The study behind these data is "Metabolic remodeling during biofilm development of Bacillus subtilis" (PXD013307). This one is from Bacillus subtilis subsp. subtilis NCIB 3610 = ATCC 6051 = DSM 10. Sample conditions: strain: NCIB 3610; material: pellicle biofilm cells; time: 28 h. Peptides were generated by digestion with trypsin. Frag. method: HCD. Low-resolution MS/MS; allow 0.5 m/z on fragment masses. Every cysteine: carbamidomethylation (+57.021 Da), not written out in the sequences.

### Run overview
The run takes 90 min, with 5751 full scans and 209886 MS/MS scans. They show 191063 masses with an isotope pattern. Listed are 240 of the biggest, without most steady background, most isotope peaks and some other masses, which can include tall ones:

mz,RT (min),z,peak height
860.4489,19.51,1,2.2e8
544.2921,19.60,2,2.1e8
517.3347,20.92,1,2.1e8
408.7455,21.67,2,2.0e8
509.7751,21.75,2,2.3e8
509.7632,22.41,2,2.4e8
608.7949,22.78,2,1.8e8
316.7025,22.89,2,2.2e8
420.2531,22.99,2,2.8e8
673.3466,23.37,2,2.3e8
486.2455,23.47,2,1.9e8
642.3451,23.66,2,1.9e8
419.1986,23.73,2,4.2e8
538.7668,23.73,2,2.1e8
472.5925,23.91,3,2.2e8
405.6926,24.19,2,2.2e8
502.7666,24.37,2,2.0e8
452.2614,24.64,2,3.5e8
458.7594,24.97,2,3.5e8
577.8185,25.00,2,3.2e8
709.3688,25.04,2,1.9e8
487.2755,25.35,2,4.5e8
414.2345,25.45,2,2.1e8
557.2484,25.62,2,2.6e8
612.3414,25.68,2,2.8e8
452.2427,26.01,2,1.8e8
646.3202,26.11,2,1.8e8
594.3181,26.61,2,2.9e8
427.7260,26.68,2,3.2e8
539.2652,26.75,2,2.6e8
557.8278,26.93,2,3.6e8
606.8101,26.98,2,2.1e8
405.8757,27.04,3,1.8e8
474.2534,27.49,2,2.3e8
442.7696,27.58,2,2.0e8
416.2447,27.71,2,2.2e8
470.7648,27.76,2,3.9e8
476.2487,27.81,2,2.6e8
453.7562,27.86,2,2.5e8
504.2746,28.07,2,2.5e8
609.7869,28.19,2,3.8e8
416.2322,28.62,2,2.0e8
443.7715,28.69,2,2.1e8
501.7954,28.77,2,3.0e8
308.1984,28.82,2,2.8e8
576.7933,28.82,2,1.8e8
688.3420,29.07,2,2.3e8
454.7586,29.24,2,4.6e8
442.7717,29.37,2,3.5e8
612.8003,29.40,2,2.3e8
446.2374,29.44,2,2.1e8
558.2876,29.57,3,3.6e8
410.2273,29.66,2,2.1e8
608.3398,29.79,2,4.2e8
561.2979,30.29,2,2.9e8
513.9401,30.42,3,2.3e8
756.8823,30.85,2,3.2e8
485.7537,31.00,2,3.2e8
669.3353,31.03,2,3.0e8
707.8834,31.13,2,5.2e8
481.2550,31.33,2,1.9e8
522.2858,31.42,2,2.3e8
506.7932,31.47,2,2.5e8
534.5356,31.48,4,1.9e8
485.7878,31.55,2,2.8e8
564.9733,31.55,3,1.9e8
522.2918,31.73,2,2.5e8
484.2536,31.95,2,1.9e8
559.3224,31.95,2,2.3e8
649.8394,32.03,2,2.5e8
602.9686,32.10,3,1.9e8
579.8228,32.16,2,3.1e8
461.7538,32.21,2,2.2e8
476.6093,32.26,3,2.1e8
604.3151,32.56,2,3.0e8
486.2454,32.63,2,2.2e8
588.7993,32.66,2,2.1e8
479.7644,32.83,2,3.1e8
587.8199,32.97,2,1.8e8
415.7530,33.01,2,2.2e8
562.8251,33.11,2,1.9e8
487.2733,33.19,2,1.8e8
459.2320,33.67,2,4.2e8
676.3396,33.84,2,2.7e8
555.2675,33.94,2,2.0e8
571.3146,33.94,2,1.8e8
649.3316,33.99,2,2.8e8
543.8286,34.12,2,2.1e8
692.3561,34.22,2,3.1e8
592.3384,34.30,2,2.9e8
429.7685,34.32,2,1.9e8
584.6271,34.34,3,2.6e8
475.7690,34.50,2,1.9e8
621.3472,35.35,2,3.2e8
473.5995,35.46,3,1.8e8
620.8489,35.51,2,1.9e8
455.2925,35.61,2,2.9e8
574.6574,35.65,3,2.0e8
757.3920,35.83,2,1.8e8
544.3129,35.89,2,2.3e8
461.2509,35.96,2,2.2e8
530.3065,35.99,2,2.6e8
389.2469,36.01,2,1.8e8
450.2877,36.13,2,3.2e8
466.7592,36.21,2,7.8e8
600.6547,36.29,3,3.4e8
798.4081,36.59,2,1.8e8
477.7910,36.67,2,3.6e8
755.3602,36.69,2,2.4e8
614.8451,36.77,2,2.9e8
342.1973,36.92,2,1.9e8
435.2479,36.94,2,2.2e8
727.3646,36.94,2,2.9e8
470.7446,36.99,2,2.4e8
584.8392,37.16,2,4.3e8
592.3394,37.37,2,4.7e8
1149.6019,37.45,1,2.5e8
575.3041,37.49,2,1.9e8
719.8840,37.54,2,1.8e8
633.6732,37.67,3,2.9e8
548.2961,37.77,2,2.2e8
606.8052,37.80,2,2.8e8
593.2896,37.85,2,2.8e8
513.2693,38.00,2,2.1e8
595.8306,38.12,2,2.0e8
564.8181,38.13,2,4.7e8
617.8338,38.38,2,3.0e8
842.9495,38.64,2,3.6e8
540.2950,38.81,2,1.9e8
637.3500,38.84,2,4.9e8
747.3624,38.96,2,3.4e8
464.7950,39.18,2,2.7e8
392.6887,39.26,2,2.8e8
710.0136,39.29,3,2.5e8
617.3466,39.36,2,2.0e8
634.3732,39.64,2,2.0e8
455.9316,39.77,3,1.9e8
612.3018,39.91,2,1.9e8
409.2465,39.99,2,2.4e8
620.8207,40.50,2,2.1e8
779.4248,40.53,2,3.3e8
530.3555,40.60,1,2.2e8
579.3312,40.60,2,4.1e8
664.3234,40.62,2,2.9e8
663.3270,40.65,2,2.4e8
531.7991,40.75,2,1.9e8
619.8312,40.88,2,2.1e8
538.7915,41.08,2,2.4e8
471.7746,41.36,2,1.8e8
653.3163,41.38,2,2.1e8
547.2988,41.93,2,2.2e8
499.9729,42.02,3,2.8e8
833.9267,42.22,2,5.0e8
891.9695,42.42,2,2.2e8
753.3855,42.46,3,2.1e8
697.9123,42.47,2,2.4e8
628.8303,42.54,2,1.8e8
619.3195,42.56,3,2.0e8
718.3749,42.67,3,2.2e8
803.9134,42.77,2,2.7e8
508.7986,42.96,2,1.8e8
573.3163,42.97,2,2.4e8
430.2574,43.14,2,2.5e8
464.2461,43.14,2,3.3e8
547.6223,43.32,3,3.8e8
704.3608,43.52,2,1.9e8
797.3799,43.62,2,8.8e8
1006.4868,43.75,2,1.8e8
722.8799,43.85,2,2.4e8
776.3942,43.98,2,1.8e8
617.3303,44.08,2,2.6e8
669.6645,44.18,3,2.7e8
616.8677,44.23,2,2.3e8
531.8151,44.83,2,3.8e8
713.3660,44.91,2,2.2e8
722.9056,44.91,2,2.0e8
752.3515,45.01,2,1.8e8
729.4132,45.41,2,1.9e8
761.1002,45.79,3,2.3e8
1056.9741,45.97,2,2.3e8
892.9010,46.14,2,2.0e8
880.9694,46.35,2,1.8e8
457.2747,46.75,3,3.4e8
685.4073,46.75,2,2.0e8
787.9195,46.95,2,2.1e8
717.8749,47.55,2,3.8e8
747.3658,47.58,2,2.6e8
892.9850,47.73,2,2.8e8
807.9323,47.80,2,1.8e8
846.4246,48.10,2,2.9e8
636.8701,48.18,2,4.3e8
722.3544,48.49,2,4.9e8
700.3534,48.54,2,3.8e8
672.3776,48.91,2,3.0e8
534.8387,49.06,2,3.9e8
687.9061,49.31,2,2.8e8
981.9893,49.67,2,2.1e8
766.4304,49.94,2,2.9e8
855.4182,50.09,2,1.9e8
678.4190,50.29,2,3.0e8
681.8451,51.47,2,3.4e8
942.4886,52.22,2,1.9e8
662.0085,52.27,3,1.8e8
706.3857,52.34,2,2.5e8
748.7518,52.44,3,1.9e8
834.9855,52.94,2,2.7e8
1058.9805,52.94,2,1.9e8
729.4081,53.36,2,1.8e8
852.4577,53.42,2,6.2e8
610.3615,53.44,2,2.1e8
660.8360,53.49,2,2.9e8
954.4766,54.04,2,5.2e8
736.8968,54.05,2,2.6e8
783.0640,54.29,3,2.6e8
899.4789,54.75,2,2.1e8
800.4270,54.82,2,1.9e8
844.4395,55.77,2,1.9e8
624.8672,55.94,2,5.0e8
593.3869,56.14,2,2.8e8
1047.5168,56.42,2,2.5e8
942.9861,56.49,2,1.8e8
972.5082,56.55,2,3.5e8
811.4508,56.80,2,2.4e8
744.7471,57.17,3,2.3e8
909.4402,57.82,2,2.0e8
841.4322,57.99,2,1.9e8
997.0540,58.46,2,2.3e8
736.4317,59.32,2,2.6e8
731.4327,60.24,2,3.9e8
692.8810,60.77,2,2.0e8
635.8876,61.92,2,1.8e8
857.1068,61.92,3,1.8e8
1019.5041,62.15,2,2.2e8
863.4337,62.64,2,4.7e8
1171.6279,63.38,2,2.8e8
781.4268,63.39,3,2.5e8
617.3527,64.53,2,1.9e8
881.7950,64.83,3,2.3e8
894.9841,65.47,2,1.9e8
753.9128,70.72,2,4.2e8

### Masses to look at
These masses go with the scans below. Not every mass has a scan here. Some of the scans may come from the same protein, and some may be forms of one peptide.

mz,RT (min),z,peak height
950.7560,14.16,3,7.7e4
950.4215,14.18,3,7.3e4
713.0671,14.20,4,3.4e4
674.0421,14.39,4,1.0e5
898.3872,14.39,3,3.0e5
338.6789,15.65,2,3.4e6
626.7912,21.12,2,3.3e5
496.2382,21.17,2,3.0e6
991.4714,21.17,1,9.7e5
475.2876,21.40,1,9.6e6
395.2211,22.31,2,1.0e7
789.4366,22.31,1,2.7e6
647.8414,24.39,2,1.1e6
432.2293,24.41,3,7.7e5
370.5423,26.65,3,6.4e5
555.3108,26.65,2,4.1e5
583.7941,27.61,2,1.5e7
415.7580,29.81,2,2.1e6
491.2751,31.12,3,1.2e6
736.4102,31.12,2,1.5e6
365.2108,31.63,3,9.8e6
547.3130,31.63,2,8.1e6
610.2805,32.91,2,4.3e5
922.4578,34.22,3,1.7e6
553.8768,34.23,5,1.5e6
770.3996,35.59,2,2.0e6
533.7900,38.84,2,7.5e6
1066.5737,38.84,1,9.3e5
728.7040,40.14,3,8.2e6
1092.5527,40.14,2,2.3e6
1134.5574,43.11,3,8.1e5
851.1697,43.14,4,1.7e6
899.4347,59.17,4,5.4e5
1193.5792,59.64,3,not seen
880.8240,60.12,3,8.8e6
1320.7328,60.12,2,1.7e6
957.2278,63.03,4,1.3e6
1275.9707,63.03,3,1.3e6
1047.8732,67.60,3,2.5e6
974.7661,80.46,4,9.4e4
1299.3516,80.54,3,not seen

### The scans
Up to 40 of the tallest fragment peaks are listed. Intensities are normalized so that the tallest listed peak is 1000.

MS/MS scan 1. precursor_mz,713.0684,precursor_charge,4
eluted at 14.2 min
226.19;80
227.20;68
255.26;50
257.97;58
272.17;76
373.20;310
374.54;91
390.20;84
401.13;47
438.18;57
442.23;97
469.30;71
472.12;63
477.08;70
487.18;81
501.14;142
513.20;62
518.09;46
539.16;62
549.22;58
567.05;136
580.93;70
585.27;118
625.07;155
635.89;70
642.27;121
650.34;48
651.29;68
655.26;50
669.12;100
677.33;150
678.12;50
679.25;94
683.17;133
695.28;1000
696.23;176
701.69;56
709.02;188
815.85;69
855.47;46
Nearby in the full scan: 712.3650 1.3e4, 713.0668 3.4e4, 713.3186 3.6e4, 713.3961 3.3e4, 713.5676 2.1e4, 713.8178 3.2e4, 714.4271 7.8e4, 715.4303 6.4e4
Ranked matches:
  RDGQNDQHQTEPSHTEQQNTENQK [90%]
From: Serine protease Do-like HtrB (htrB, Q9R9I1)
Assignments: 695.28 b12-H2O++ or b12-NH3++, 501.14 y4-NH3, 669.12 b6-NH3, 272.17 b2, 815.85 b14++, 655.26 b11++, 518.09 y4

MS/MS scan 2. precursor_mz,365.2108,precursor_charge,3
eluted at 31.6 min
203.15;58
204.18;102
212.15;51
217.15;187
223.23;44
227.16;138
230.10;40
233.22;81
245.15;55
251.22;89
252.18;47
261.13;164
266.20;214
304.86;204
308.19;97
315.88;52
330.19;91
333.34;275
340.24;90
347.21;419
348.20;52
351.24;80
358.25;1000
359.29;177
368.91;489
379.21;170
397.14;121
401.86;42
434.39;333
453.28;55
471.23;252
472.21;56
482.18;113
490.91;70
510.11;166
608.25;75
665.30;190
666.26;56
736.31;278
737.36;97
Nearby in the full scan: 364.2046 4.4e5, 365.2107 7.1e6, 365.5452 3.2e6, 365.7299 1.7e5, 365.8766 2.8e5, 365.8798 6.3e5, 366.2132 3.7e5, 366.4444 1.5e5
Ranked matches:
  LLMAGHLPGGK [99%]
From: Uncharacterized protein YojF (yojF, O31858)
Assignments: 358.25 y4 or b3, 368.91 y8++ or b7++, 434.39 y9++, 736.31 y8 or b7, 333.34 y7++, 471.23 y5, 304.86 y6++, 665.30 y7, 261.13 y3, 227.16 b2, 204.18 y2, 330.19 a3, 340.24 b3-H2O or y4-H2O, 608.25 y6, 490.91 y10++, 472.21 y5 M+1, 666.26 y7 M+1

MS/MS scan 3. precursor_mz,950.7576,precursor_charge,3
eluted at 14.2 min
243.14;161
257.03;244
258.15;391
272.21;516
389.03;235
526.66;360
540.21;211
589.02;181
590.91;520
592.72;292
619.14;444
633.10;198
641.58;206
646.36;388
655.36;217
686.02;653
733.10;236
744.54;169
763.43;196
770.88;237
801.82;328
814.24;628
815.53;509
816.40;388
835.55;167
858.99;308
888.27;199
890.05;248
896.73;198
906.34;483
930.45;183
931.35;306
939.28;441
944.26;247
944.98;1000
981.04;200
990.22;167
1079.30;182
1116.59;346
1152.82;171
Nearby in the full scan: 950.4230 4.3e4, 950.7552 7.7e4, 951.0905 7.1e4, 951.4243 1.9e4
Ranked matches:
  RDGQNDQHQTEPSHTEQQNTENQK with an M+1 precursor [90%]
From: Serine protease Do-like HtrB (htrB, Q9R9I1)
Assignments: 686.02 b6, 814.24 b7, 590.91 y15+++ or b10++, 272.21 b2, 815.53 b14++, 619.14 y5, 858.99 b22+++, 931.35 b16++, 944.26 precursor-H2O+++, 257.03 y2-H2O, 770.88 y13++, 733.10 y6, 389.03 y3, 655.36 b11++, 540.21 b9++, 1079.30 b9, 744.54 b19+++, 835.55 y14++

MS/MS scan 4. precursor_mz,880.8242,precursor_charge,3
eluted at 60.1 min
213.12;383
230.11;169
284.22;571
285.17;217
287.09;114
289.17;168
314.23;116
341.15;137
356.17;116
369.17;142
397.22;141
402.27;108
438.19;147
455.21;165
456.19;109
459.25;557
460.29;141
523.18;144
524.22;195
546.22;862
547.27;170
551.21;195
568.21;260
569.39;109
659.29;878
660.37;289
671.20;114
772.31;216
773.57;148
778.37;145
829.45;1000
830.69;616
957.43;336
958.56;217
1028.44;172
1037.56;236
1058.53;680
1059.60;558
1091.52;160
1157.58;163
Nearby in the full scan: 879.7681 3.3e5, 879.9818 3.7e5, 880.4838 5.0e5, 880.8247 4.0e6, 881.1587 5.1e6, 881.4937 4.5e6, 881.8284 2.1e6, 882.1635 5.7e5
Ranked matches:
  VIAIGNPLGQQFSGTVTQGIISGLNR [99%]
From: Serine protease Do-like HtrB (htrB, Q9R9I1)
Assignments: 829.45 y8, 659.29 y6, 546.22 y5, 1058.53 y10, 284.22 b3, 1059.60 y10 M+1, 459.25 y4, 213.12 b2, 957.43 y9, 660.37 y6 M+1, 568.21 b6, 958.56 y9 M+1, 772.31 y7, 551.21 b6-NH3, 1028.44 y20-NH3++ or y20-H2O++, 547.27 y5 M+1, 230.11 y4++, 289.17 y2, 1157.58 y11, 1091.52 b11, 778.37 b8, 369.17 a4, 460.29 y4 M+1, 397.22 b4, 569.39 b6 M+1, 402.27 y3

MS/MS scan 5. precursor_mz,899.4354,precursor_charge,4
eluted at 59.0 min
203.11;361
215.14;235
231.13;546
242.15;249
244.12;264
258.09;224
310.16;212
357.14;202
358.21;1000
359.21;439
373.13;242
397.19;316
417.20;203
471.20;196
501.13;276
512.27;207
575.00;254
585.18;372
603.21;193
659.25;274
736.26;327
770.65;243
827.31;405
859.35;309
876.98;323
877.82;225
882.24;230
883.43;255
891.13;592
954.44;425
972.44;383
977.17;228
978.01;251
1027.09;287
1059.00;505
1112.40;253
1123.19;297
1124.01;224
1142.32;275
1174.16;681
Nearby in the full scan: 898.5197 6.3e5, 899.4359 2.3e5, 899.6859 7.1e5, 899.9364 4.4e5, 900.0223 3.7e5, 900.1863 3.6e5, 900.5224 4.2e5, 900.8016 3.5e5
Ranked matches:
  TEEGWIYAEGLTEYTVDEENRLLM[Oxidation]AGHLPGGK [90%]
From: Uncharacterized protein YojF (yojF, O31858)
Assignments: 358.21 y4, 231.13 b2, 1059.00 y19++, 585.18 y16+++ or b5-H2O, 203.11 a2, 736.26 y8, 876.98 y16++, 1123.19 y20++, 244.12 y3-NH3, 883.43 y9, 1112.40 b29+++, 977.17 y18++, 417.20 b4, 471.20 y5, 603.21 b5

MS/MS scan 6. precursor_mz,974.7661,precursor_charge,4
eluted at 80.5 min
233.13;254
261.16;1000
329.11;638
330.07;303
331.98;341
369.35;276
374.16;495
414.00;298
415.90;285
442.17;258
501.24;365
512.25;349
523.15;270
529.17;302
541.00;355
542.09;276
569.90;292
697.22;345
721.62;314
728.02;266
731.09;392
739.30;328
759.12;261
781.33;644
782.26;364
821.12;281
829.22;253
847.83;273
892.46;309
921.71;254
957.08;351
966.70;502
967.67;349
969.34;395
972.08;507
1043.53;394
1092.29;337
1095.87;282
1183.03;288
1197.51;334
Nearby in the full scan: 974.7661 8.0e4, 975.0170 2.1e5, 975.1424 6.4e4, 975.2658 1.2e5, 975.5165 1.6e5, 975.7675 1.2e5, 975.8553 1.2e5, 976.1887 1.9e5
Ranked matches:
  AAWLSPILGGIIGGGLMLGIAPYLPSDQNQATETASANK [90%]
From: Serine protease Do-like HtrB (htrB, Q9R9I1)
Assignments: 261.16 y2, 781.33 y15++, 329.11 b3, 331.98 y3, 739.30 b7, 892.46 y9, 529.17 b5, 821.12 y8, 442.17 b4

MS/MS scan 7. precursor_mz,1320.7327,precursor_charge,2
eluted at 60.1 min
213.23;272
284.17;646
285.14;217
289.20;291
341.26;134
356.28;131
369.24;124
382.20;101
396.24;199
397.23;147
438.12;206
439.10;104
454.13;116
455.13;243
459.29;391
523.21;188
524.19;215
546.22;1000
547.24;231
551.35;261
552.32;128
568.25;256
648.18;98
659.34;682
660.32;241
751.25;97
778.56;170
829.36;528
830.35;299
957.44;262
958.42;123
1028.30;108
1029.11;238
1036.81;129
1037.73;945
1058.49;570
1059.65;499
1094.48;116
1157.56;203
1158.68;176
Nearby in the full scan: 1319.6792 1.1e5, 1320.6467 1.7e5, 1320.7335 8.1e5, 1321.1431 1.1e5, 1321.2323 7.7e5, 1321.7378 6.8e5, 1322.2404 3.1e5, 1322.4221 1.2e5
Same neutral mass as scan 4, at another charge and at about the same time. Shared peaks include that scan's y2, y4, y5, y6, y8, y9, y10 and y11.
Ranked matches:
  VIAIGNPLGQQFSGTVTQGIISGLNR [99%]
From: Serine protease Do-like HtrB (htrB, Q9R9I1)
Assignments: 546.22 y5, 659.34 y6, 284.17 b3, 1058.49 y10, 829.36 y8, 459.29 y4, 830.35 y8 M+1, 289.20 y2, 213.23 b2, 957.44 y9, 551.35 b6-NH3, 568.25 b6, 660.32 y6 M+1, 547.24 y5 M+1, 1157.56 y11, 1158.68 y11 M+1, 397.23 b4, 552.32 b6-NH3 M+1, 369.24 a4, 958.42 y9 M+1, 1094.48 y21++, 454.13 b5

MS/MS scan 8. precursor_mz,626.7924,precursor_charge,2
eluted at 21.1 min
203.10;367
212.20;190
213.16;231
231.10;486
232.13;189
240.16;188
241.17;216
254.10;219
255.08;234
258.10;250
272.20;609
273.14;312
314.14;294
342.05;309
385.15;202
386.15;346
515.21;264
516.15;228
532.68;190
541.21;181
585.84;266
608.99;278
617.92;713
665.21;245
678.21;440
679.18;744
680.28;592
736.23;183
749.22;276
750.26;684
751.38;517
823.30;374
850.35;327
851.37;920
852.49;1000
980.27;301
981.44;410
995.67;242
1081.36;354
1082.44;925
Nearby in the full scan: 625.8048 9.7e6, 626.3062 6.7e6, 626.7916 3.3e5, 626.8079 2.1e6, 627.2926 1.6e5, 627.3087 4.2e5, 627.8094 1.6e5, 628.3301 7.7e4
Ranked matches:
  QETASALEM[Oxidation]EK [90%]
From: Serine protease Do-like HtrB (htrB, Q9R9I1)
Assignments: 617.92 precursor-H2O++, 823.30 y7, 342.05 b3-NH3, 258.10 b2, 665.21 y5, 995.67 y9, 241.17 b2-NH3, 240.16 b2-H2O, 736.23 y6

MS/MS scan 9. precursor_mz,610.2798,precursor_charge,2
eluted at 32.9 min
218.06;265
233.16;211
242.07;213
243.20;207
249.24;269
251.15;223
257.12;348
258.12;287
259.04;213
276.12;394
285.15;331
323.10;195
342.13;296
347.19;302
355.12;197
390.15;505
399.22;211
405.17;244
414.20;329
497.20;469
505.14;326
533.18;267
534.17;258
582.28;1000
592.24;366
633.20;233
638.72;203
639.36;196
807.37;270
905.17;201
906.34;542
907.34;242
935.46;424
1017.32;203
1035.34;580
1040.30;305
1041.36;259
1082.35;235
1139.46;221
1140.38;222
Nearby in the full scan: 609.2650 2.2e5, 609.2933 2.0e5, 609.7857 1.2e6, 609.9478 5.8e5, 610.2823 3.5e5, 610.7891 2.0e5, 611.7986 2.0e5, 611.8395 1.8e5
Ranked matches:
  [Gln->pyro-Glu]-QETASALEMEK [50%]
  other [50%]
From: Serine protease Do-like HtrB (htrB, Q9R9I1), if the peptide is right
Assignments: 276.12 y2, 342.13 b3, 807.37 y7

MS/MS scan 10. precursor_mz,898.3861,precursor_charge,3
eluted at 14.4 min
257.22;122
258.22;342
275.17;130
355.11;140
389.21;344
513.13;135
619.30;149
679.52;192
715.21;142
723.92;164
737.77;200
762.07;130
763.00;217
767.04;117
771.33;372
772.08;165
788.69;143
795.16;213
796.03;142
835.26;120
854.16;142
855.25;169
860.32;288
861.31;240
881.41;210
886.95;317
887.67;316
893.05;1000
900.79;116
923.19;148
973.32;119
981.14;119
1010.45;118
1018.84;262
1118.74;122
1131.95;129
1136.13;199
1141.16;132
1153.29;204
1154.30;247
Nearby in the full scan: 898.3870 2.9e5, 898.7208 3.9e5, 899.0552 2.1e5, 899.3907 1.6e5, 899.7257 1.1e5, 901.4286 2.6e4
Ranked matches:
  DGQNDQHQTEPSHTEQQNTENQK [99%]
From: Serine protease Do-like HtrB (htrB, Q9R9I1)
Assignments: 771.33 y13++, 389.21 y3, 860.32 y22+++, 1018.84 y17++, 795.16 b7, 1153.29 b10, 737.77 b13++, 679.52 y17+++, 619.30 y5, 923.19 b8, 788.69 b14++, 715.21 y6-H2O, 796.03 b7 M+1, 513.13 b5-NH3 or b9++, 275.17 y2, 981.14 b17++

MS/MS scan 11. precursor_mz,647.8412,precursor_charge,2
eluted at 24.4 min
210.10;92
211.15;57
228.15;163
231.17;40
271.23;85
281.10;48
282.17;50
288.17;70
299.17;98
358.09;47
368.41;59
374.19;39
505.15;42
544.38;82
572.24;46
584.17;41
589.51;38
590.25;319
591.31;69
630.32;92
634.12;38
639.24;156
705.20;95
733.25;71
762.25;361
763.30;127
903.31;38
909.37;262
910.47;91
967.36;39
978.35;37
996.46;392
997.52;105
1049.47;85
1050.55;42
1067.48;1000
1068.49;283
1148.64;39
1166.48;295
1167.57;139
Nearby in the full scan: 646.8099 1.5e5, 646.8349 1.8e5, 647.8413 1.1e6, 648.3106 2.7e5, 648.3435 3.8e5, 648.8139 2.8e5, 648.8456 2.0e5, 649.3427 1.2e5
Ranked matches:
  KVASFGDSSQLR [99%]
From: Serine protease Do-like HtrB (htrB, Q9R9I1)
Assignments: 1067.48 y10, 996.46 y9, 762.25 y7, 590.25 y5 or b6, 1166.48 y11, 1068.49 y10 M+1, 909.37 y8, 228.15 b2, 1167.57 y11 M+1, 763.30 y7 M+1, 997.52 y9 M+1, 299.17 b3, 705.20 y6 or b7, 210.10 b2-H2O, 910.47 y8 M+1, 1049.47 y10-H2O, 271.23 a3, 288.17 y2, 282.17 b3-NH3, 281.10 b3-H2O, 358.09 a4, 505.15 a5, 1050.55 y10-H2O M+1, 1148.64 y11-H2O, 978.35 y9-H2O

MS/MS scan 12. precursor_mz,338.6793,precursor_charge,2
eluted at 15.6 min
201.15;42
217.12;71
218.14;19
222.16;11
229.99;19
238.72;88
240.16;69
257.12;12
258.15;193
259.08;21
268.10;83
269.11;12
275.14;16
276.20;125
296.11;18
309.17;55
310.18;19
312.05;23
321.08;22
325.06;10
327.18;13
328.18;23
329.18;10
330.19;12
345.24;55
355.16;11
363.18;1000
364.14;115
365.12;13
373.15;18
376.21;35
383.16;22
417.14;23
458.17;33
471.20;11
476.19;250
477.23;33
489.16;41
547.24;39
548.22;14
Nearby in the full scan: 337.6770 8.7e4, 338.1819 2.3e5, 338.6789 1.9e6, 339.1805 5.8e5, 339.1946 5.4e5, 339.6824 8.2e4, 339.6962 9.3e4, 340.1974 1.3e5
Ranked matches: unassigned

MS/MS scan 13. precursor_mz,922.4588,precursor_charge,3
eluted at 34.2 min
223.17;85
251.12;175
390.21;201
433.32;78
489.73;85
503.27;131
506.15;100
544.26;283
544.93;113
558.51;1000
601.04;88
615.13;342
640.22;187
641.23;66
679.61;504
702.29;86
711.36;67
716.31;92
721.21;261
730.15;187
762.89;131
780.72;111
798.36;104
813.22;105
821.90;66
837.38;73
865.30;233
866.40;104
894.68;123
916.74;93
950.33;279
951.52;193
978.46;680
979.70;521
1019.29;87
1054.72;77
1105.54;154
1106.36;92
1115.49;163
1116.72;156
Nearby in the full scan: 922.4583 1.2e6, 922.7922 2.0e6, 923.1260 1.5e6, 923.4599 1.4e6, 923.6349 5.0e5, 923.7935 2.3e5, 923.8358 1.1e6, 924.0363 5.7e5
Ranked matches:
  YADRPVYIHLETTTGSYSAHLNEK [99%]
From: Uncharacterized protein YojF (yojF, O31858)
Assignments: 558.51 b9++, 978.46 b8, 679.61 b11++, 615.13 b10++, 865.30 b7, 390.21 y3, 640.22 y5, 730.15 b12++, 1115.49 b9, 1105.54 y10, 503.27 y4, 894.68 y16++, 780.72 b13++, 866.40 b7 M+1, 798.36 y7, 506.15 b4, 916.74 precursor-H2O+++, 1106.36 y10 M+1, 702.29 b6, 489.73 b8++, 433.32 b7++, 1054.72 b19-H2O++, 837.38 a7, 711.36 y6, 641.23 y5 M+1, 821.90 b14-H2O++

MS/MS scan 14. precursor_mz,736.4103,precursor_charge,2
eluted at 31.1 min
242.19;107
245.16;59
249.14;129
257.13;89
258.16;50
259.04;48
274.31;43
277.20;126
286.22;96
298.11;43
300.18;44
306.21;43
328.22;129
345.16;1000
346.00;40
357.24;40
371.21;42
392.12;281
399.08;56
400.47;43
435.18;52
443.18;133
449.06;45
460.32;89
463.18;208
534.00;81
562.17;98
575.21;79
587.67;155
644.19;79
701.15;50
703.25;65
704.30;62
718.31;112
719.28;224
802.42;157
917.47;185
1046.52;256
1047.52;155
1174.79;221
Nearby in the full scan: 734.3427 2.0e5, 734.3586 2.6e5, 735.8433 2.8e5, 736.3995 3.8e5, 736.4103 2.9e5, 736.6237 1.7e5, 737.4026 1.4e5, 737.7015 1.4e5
Ranked matches:
  AIIKEDVQASLER [99%]
From: Uncharacterized protein YojF (yojF, O31858)
Assignments: 1046.52 y9, 1174.79 y10, 917.47 y8, 802.42 y7, 1047.52 y9 M+1, 587.67 y10++, 286.22 y2-H2O, 644.19 y11++, 575.21 y5, 703.25 y6, 399.08 y3-H2O, 701.15 y12++, 298.11 b3

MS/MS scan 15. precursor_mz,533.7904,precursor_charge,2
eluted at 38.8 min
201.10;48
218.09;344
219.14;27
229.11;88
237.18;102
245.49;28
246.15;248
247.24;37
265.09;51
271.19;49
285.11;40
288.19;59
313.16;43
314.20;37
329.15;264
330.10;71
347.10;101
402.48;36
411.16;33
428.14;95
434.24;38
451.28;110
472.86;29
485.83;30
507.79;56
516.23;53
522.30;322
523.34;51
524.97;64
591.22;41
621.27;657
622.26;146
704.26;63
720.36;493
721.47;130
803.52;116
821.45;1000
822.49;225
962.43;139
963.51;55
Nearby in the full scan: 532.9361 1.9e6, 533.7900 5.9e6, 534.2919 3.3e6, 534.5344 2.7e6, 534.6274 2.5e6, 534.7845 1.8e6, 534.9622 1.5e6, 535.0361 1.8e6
Ranked matches:
  NMTVVAYIR [99%]
From: Uncharacterized protein YojF (yojF, O31858)
Assignments: 821.45 y7, 621.27 y5, 720.36 y6, 218.09 a2, 522.30 y4, 329.15 b3-H2O, 246.15 b2, 822.49 y7 M+1, 622.26 y5 M+1, 721.47 y6 M+1, 803.52 y7-H2O, 451.28 y3, 347.10 b3, 428.14 b4-H2O, 229.11 b2-NH3, 524.97 precursor-H2O++, 288.19 y2, 523.34 y4 M+1, 271.19 y2-NH3, 434.24 y3-NH3, 411.16 y7++

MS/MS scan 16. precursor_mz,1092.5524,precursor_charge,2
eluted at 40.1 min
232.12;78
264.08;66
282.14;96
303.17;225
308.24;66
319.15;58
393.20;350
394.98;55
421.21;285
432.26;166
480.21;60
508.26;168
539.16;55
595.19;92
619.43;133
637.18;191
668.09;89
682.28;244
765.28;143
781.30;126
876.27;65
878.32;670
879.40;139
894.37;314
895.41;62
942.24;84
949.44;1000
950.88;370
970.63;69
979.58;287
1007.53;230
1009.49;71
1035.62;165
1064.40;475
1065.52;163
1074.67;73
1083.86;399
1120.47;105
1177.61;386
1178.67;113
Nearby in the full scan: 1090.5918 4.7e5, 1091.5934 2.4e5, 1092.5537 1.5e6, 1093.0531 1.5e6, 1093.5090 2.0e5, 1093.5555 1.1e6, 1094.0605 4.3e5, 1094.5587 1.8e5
Ranked matches:
  LIGHSEQELLDAPVSYEAGR [99%]
From: Serine protease Do-like HtrB (htrB, Q9R9I1)
Assignments: 949.44 y9, 878.32 y8, 1064.40 y10, 1083.86 precursor-H2O++, 1177.61 y11, 950.88 y17++, 393.20 a4, 894.37 b8, 979.58 y18++ or a9, 421.21 b4, 682.28 y6, 1007.53 b9, 303.17 y3, 637.18 b6, 508.26 b5, 432.26 y4, 1065.52 y10 M+1, 765.28 b7, 879.40 y8 M+1, 619.43 b6-H2O, 781.30 y7, 1178.67 y11 M+1, 1120.47 b10, 595.19 y5, 232.12 y2, 970.63 y18-H2O++, 876.27 b8-H2O, 895.41 b8 M+1, 480.21 a5

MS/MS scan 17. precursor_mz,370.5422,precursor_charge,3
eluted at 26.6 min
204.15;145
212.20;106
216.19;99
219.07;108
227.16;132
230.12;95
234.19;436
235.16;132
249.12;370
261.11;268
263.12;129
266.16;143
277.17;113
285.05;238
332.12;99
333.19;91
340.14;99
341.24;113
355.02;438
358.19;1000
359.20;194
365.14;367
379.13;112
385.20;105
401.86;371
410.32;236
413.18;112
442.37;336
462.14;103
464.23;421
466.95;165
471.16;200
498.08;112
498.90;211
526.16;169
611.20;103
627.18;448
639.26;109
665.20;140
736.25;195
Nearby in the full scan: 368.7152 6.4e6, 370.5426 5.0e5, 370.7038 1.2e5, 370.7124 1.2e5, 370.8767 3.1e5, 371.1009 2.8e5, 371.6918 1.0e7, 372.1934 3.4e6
Relative to scan 2, the neutral mass is about 15.99 Da heavier. Shared peaks include scan 2's b2, y2, y3, y5 and y7. Moved by the same mass, divided by the ion's charge: scan 2's y9++ to 442.37, y10++ to 498.90.
Ranked matches:
  LLM[Oxidation]AGHLPGGK [99%]
From: Uncharacterized protein YojF (yojF, O31858)
Assignments: 358.19 y4, 442.37 y9++, 261.11 y3, 498.90 y10++, 471.16 y5, 736.25 y8, 359.20 y4 M+1, 204.15 y2, 665.20 y7, 227.16 b2, 639.26 b6, 340.14 y4-H2O

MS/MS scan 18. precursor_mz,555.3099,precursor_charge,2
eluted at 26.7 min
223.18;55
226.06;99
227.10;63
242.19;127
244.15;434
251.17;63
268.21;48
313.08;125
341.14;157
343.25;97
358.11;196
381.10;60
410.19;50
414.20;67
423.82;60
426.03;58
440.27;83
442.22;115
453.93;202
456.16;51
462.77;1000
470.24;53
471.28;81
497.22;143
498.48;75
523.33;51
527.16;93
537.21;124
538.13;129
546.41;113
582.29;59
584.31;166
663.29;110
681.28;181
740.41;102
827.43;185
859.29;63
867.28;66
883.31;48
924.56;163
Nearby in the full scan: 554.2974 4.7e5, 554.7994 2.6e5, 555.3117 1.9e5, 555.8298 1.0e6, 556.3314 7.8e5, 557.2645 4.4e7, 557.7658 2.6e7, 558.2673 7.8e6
Same neutral mass as scan 17, in a different charge state and at about the same time. Shared peaks include scan 17's y4, y5 and y9++.
Ranked matches:
  LLM[Oxidation]AGHLPGGK [95%]
From: Uncharacterized protein YojF (yojF, O31858)
Assignments: 244.15 y3-NH3, 453.93 b9++, 358.11 y4, 341.14 y4-NH3, 442.22 y9++, 546.41 precursor-H2O++, 471.28 y5, 883.31 y9

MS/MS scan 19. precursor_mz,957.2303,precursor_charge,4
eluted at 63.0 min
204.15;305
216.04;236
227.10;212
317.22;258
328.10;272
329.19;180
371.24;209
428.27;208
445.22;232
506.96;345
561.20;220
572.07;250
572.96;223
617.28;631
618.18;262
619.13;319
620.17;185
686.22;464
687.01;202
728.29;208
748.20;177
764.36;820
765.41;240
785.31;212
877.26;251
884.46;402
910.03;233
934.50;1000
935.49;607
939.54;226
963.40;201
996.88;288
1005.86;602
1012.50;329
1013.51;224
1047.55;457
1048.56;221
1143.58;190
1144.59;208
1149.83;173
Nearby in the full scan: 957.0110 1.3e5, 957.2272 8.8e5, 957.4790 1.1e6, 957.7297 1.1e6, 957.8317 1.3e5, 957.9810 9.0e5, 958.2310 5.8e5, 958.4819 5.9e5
Ranked matches:
  VDRPFLGVQMIDMSQVPETYQENTLGLFGDQLGK [90%]
From: Serine protease Do-like HtrB (htrB, Q9R9I1)
Assignments: 934.50 y9, 764.36 y7, 617.28 y6, 935.49 y9 M+1, 1005.86 y18++, 686.22 b12++, 1047.55 y10, 884.46 b8, 506.96 b9++, 1012.50 b9, 204.15 y2, 618.18 y6 M+1, 317.22 y3, 765.41 y7 M+1, 445.22 y4, 1013.51 b9 M+1, 1048.56 y10 M+1, 785.31 b7, 371.24 b3, 428.27 y4-NH3, 728.29 b6, 1143.58 b10

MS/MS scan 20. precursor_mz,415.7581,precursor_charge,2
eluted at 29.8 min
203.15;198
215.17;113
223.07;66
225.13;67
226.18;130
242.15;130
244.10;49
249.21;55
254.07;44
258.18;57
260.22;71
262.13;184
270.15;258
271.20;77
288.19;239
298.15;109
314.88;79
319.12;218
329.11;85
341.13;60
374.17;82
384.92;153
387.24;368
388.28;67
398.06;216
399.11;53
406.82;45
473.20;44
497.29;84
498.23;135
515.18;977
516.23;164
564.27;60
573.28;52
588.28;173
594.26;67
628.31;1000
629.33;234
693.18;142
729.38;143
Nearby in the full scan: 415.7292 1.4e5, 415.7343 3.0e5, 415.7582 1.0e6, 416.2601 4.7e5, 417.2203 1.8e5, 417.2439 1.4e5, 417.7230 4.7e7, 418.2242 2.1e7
Ranked matches:
  TTIQVLR [90%]
From: Serine protease Do-like HtrB (htrB, Q9R9I1)
Assignments: 628.31 y5, 515.18 y4, 387.24 y3, 270.15 y2-H2O, 288.19 y2 or a3, 629.33 y5 M+1, 203.15 b2, 516.23 y4 M+1, 729.38 y6, 498.23 y4-NH3, 298.15 b3-H2O, 497.29 y4-H2O, 314.88 y5++, 388.28 y3 M+1, 258.18 y4++, 406.82 precursor-H2O++

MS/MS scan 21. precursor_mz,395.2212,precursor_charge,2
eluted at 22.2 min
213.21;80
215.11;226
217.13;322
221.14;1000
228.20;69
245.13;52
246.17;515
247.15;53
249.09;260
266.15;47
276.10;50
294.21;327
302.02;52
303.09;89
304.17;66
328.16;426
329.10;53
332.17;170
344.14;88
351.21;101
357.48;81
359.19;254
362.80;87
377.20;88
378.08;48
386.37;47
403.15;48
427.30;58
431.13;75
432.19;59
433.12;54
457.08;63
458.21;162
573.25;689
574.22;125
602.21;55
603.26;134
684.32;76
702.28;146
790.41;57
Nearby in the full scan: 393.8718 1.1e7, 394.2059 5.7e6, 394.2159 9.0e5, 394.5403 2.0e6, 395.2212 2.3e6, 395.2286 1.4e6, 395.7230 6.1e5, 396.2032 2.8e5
Ranked matches:
  SEDVIVK [99%]
From: Serine protease Do-like HtrB (htrB, Q9R9I1)
Assignments: 573.25 y5, 246.17 y2, 217.13 b2, 359.19 y3, 332.17 b3, 458.21 y4, 702.28 y6, 574.22 y5 M+1, 684.32 y6-H2O, 431.13 b4, 228.20 y2-H2O, 403.15 a4, 386.37 precursor-H2O++

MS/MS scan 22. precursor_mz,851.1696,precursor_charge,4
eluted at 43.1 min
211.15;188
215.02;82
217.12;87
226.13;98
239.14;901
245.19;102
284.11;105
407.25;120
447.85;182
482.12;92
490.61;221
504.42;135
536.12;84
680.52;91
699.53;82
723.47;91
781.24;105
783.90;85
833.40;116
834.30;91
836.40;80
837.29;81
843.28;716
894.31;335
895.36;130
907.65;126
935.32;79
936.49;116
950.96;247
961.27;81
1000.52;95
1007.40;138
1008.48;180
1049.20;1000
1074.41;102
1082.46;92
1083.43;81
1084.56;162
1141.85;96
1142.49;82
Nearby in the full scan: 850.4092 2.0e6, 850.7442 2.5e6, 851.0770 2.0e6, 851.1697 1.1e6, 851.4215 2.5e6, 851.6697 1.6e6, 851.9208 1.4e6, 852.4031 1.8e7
Ranked matches:
  LIGHSEQELLDAPVSYEAGRQETASALEMEK [90%]
From: Serine protease Do-like HtrB (htrB, Q9R9I1)
Assignments: 894.31 b8, 211.15 b4++, 447.85 b8++, 1007.40 b9, 504.42 b9++, 895.36 b8 M+1, 407.25 y3, 284.11 b3, 1141.85 y21++, 536.12 y4, 699.53 y19+++

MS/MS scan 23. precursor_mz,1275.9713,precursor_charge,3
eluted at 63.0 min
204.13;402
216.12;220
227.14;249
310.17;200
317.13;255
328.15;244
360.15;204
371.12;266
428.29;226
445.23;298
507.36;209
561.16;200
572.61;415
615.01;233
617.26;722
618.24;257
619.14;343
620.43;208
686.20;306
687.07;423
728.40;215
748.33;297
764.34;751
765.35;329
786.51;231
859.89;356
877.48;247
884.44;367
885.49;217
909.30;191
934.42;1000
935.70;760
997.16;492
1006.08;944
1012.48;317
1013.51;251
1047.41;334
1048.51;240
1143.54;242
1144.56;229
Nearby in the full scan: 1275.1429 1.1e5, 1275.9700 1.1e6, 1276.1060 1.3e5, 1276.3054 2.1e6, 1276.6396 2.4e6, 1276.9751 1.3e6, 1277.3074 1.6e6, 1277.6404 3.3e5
The same neutral mass as scan 19, in a different charge state and at about the same time. Recurring here: scan 19's b12++, y2, y3, y4, y6, y7, y9 and y10.
Ranked matches:
  VDRPFLGVQMIDMSQVPETYQENTLGLFGDQLGK [99%]
From: Serine protease Do-like HtrB (htrB, Q9R9I1)
Assignments: 934.42 y9, 764.34 y7, 617.26 y6, 204.13 y2, 884.44 b8, 859.89 b15++, 1047.41 y10, 765.35 y7 M+1, 1012.48 b9, 686.20 b12++, 445.23 y4, 371.12 b3, 618.24 y6 M+1, 317.13 y3, 1013.51 b9 M+1, 877.48 y8, 1143.54 b10, 1048.51 y10 M+1, 885.49 b8 M+1, 728.40 b6

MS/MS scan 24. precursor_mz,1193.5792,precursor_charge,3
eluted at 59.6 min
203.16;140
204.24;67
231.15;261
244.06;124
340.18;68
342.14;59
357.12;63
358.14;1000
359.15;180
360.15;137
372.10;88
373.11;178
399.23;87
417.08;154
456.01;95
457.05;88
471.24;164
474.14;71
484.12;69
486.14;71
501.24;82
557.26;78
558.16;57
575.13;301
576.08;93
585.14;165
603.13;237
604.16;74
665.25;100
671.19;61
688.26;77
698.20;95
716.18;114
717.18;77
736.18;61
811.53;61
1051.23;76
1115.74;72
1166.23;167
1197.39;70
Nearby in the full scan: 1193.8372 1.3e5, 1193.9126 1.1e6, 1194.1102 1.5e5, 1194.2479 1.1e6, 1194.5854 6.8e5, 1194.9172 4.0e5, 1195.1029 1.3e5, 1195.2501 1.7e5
Relative to scan 5, the neutral mass is about 16.00 Da lighter. The peaks in common include that scan's b2, b4, b5, y4 and y5.
Ranked matches:
  TEEGWIYAEGLTEYTVDEENRLLMAGHLPGGK [90%]
From: Uncharacterized protein YojF (yojF, O31858)
Assignments: 358.14 y4, 575.13 a5, 231.15 b2, 603.13 b5, 359.15 y4 M+1, 585.14 b5-H2O, 471.24 y5, 417.08 b4, 244.06 y3-NH3, 716.18 b6, 665.25 y7, 698.20 b6-H2O, 688.26 a6, 604.16 b5 M+1, 340.18 y4-H2O, 811.53 y15++, 342.14 b3-H2O

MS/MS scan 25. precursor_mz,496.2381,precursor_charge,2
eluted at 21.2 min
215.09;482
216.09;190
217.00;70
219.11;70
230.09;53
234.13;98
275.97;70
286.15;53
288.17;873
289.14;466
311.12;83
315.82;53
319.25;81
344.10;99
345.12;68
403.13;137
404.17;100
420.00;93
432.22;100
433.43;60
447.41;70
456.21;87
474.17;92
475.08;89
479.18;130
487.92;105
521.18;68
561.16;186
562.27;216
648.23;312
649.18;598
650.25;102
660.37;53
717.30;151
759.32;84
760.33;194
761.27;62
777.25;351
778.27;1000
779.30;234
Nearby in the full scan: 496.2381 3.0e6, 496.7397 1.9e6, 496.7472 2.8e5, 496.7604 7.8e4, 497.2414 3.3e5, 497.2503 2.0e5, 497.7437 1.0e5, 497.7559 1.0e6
Ranked matches:
  DVESSADIR [99%]
From: Serine protease Do-like HtrB (htrB, Q9R9I1)
Assignments: 288.17 y2, 215.09 b2, 777.25 y7, 648.23 y6, 561.16 y5, 403.13 y3, 344.10 b3, 474.17 y4, 456.21 y4-H2O, 759.32 y7-H2O

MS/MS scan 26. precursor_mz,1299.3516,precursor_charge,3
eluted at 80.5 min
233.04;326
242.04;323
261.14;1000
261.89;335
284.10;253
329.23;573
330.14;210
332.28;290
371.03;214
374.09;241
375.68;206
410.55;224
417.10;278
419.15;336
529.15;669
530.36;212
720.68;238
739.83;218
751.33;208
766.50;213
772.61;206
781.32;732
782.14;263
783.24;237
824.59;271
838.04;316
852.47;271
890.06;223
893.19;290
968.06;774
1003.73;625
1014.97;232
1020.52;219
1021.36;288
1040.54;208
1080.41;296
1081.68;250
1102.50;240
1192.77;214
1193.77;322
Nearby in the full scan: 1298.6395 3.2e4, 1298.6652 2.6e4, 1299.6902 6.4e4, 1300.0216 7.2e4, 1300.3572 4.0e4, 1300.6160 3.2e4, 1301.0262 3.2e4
The same neutral mass as scan 6, in a different charge state and at about the same time. The peaks in common include that scan's b3, b5, y2, y3 and y15++.
Ranked matches:
  AAWLSPILGGIIGGGLMLGIAPYLPSDQNQATETASANK [90%]
From: Serine protease Do-like HtrB (htrB, Q9R9I1)
Assignments: 261.14 y2, 968.06 y18++, 781.32 y15++, 529.15 b5, 1003.73 y19++, 329.23 b3, 419.15 y4, 838.04 y16++, 332.28 y3, 1021.36 b22-H2O++, 852.47 b8, 1020.52 y10, 1192.77 b12

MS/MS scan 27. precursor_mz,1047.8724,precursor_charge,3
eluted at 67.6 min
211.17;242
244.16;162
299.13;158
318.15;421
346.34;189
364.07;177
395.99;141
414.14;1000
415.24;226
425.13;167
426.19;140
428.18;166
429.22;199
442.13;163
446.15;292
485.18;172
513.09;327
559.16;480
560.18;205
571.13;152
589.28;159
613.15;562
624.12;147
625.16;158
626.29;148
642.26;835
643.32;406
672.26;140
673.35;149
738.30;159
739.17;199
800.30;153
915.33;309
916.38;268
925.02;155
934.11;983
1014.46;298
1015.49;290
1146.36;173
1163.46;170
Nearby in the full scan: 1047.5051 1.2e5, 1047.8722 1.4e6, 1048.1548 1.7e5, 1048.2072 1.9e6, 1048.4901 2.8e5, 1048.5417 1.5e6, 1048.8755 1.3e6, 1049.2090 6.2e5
Ranked matches:
  VSESGVESLGFAIPSNDVEPIVDQLLQNGK [90%]
From: Serine protease Do-like HtrB (htrB, Q9R9I1)
Assignments: 559.16 b6 or y5, 318.15 y3, 915.33 y8, 1014.46 y9, 446.15 y4, 429.22 y4-NH3, 1163.46 b12, 428.18 y4-H2O, 442.13 b5-H2O, 800.30 y7, 672.26 y6

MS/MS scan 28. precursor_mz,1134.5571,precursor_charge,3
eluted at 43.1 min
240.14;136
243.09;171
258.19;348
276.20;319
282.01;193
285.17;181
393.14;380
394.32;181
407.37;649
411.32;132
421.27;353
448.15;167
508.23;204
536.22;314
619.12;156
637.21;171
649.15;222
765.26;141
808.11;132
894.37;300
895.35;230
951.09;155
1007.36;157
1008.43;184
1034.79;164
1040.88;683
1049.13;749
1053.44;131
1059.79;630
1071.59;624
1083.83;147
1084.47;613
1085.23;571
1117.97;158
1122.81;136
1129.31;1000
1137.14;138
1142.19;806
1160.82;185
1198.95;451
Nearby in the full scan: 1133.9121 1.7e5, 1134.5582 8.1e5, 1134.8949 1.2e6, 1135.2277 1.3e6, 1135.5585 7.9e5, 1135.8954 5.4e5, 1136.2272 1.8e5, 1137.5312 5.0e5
The same neutral mass as scan 22, at another charge and at about the same time. Shared peaks include scan 22's b8, b9, y3 and y4.
Ranked matches:
  LIGHSEQELLDAPVSYEAGRQETASALEMEK [90%]
From: Serine protease Do-like HtrB (htrB, Q9R9I1)
Assignments: 407.37 y3, 1084.47 y20++, 421.27 b4, 276.20 y2, 536.22 y4, 894.37 b8, 508.23 b5, 637.21 b6, 1007.36 b9, 765.26 b7

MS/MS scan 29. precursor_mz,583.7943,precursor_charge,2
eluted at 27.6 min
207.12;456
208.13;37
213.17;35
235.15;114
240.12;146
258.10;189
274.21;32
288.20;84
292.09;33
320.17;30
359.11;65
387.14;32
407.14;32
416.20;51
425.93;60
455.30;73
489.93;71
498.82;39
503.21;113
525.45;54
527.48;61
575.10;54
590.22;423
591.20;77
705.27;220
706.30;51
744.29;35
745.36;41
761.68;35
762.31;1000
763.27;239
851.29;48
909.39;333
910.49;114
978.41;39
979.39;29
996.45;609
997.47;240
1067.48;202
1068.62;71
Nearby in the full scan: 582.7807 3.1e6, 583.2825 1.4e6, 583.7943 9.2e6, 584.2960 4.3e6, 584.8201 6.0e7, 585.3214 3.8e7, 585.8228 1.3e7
Against scan 11, this peptide measures about 128.09 Da lighter. Shared peaks include scan 11's y2, y7, y8, y9 and y10.
Ranked matches:
  VASFGDSSQLR [99%]
From: Serine protease Do-like HtrB (htrB, Q9R9I1)
Assignments: 762.31 y7, 996.45 y9, 590.22 y5, 909.39 y8, 997.47 y9 M+1, 763.27 y7 M+1, 705.27 y6, 1067.48 y10, 258.10 b3, 240.12 b3-H2O, 910.49 y8 M+1, 503.21 y4, 288.20 y2, 591.20 y5 M+1, 455.30 y8++, 1068.62 y10 M+1, 706.30 y6 M+1, 416.20 y3, 851.29 a9, 745.36 y7-NH3, 498.82 y9++, 978.41 y9-H2O, 744.29 y7-H2O, 387.14 b4-H2O

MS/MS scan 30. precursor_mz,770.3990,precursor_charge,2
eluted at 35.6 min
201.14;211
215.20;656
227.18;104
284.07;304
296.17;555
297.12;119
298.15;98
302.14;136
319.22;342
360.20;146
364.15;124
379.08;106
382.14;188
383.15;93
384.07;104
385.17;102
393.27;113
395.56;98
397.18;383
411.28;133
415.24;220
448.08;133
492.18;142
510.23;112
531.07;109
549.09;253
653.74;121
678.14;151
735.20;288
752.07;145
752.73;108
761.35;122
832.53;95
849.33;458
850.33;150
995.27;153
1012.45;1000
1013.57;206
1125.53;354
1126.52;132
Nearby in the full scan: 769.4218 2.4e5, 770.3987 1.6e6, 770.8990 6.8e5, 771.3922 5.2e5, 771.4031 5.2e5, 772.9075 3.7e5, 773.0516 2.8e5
Ranked matches:
  LTVTLYNGETETAK [99%]
From: Serine protease Do-like HtrB (htrB, Q9R9I1)
Assignments: 1012.45 y9, 215.20 b2, 296.17 b3-H2O, 849.33 y8, 397.18 b4-H2O, 1125.53 y10, 319.22 y3, 735.20 y7, 549.09 y5, 415.24 b4, 201.14 y2-NH3, 1013.57 y9 M+1, 678.14 y6, 850.33 y8 M+1, 302.14 y3-NH3, 448.08 y4, 1126.52 y10 M+1, 761.35 precursor-H2O++, 510.23 b5-H2O

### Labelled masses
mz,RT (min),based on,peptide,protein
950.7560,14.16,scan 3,RDGQNDQHQTEPSHTEQQNTENQK with an M+1 precursor,htrB
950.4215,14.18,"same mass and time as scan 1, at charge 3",RDGQNDQHQTEPSHTEQQNTENQK,htrB
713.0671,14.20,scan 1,RDGQNDQHQTEPSHTEQQNTENQK,htrB
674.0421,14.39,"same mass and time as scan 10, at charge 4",DGQNDQHQTEPSHTEQQNTENQK,htrB
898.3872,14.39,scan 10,DGQNDQHQTEPSHTEQQNTENQK,htrB
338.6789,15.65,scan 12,unknown,-
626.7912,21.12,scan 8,QETASALEM[Oxidation]EK,htrB
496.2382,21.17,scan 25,DVESSADIR,htrB
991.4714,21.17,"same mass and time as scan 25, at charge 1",DVESSADIR,htrB
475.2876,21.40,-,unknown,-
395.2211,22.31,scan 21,SEDVIVK,htrB
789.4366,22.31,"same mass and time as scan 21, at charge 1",SEDVIVK,htrB
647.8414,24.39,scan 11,KVASFGDSSQLR,htrB
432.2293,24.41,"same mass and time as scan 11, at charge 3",KVASFGDSSQLR,htrB
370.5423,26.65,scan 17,LLM[Oxidation]AGHLPGGK,yojF
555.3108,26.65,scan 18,LLM[Oxidation]AGHLPGGK,yojF
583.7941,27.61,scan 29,VASFGDSSQLR,htrB
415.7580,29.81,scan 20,TTIQVLR,htrB
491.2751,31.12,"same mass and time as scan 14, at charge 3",AIIKEDVQASLER,yojF
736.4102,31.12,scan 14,AIIKEDVQASLER,yojF
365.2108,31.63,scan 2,LLMAGHLPGGK,yojF
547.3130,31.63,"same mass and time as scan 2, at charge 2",LLMAGHLPGGK,yojF
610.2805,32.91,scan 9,[Gln->pyro-Glu]-QETASALEMEK (only a guess),"htrB, if the peptide is right"
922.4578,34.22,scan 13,YADRPVYIHLETTTGSYSAHLNEK,yojF
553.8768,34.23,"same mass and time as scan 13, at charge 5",YADRPVYIHLETTTGSYSAHLNEK,yojF
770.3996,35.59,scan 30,LTVTLYNGETETAK,htrB
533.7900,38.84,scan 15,NMTVVAYIR,yojF
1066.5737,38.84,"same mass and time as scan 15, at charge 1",NMTVVAYIR,yojF
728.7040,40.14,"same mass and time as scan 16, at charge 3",LIGHSEQELLDAPVSYEAGR,htrB
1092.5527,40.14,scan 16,LIGHSEQELLDAPVSYEAGR,htrB
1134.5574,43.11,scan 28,LIGHSEQELLDAPVSYEAGRQETASALEMEK,htrB
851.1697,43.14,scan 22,LIGHSEQELLDAPVSYEAGRQETASALEMEK,htrB
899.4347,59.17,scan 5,TEEGWIYAEGLTEYTVDEENRLLM[Oxidation]AGHLPGGK,yojF
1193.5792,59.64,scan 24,TEEGWIYAEGLTEYTVDEENRLLMAGHLPGGK,yojF
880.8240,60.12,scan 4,VIAIGNPLGQQFSGTVTQGIISGLNR,htrB
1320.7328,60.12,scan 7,VIAIGNPLGQQFSGTVTQGIISGLNR,htrB
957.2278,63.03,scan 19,VDRPFLGVQMIDMSQVPETYQENTLGLFGDQLGK,htrB
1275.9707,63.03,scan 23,VDRPFLGVQMIDMSQVPETYQENTLGLFGDQLGK,htrB
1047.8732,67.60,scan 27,VSESGVESLGFAIPSNDVEPIVDQLLQNGK,htrB
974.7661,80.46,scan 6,AAWLSPILGGIIGGGLMLGIAPYLPSDQNQATETASANK,htrB
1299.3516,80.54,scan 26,AAWLSPILGGIIGGGLMLGIAPYLPSDQNQATETASANK,htrB

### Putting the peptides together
- Scans 1, 3, 4, 6, 7, 8, 10, 11, 16, 19, 20, 21, 22, 23, 25, 26, 27, 28, 29 and 30: 15 peptides of Serine protease Do-like HtrB (htrB, Q9R9I1). These scans cover residues 5-59, 72-110, 195-208, 230-241, 246-271, 317-380, 400-406, 411-419 and 432-438 of its 458 residues. Scan 9 may belong here too.
- Scans 2, 5, 13, 14, 15, 17, 18 and 24: 5 peptides of Uncharacterized protein YojF (yojF, O31858). These scans cover residues 3-48 and 71-102 of its 116 residues.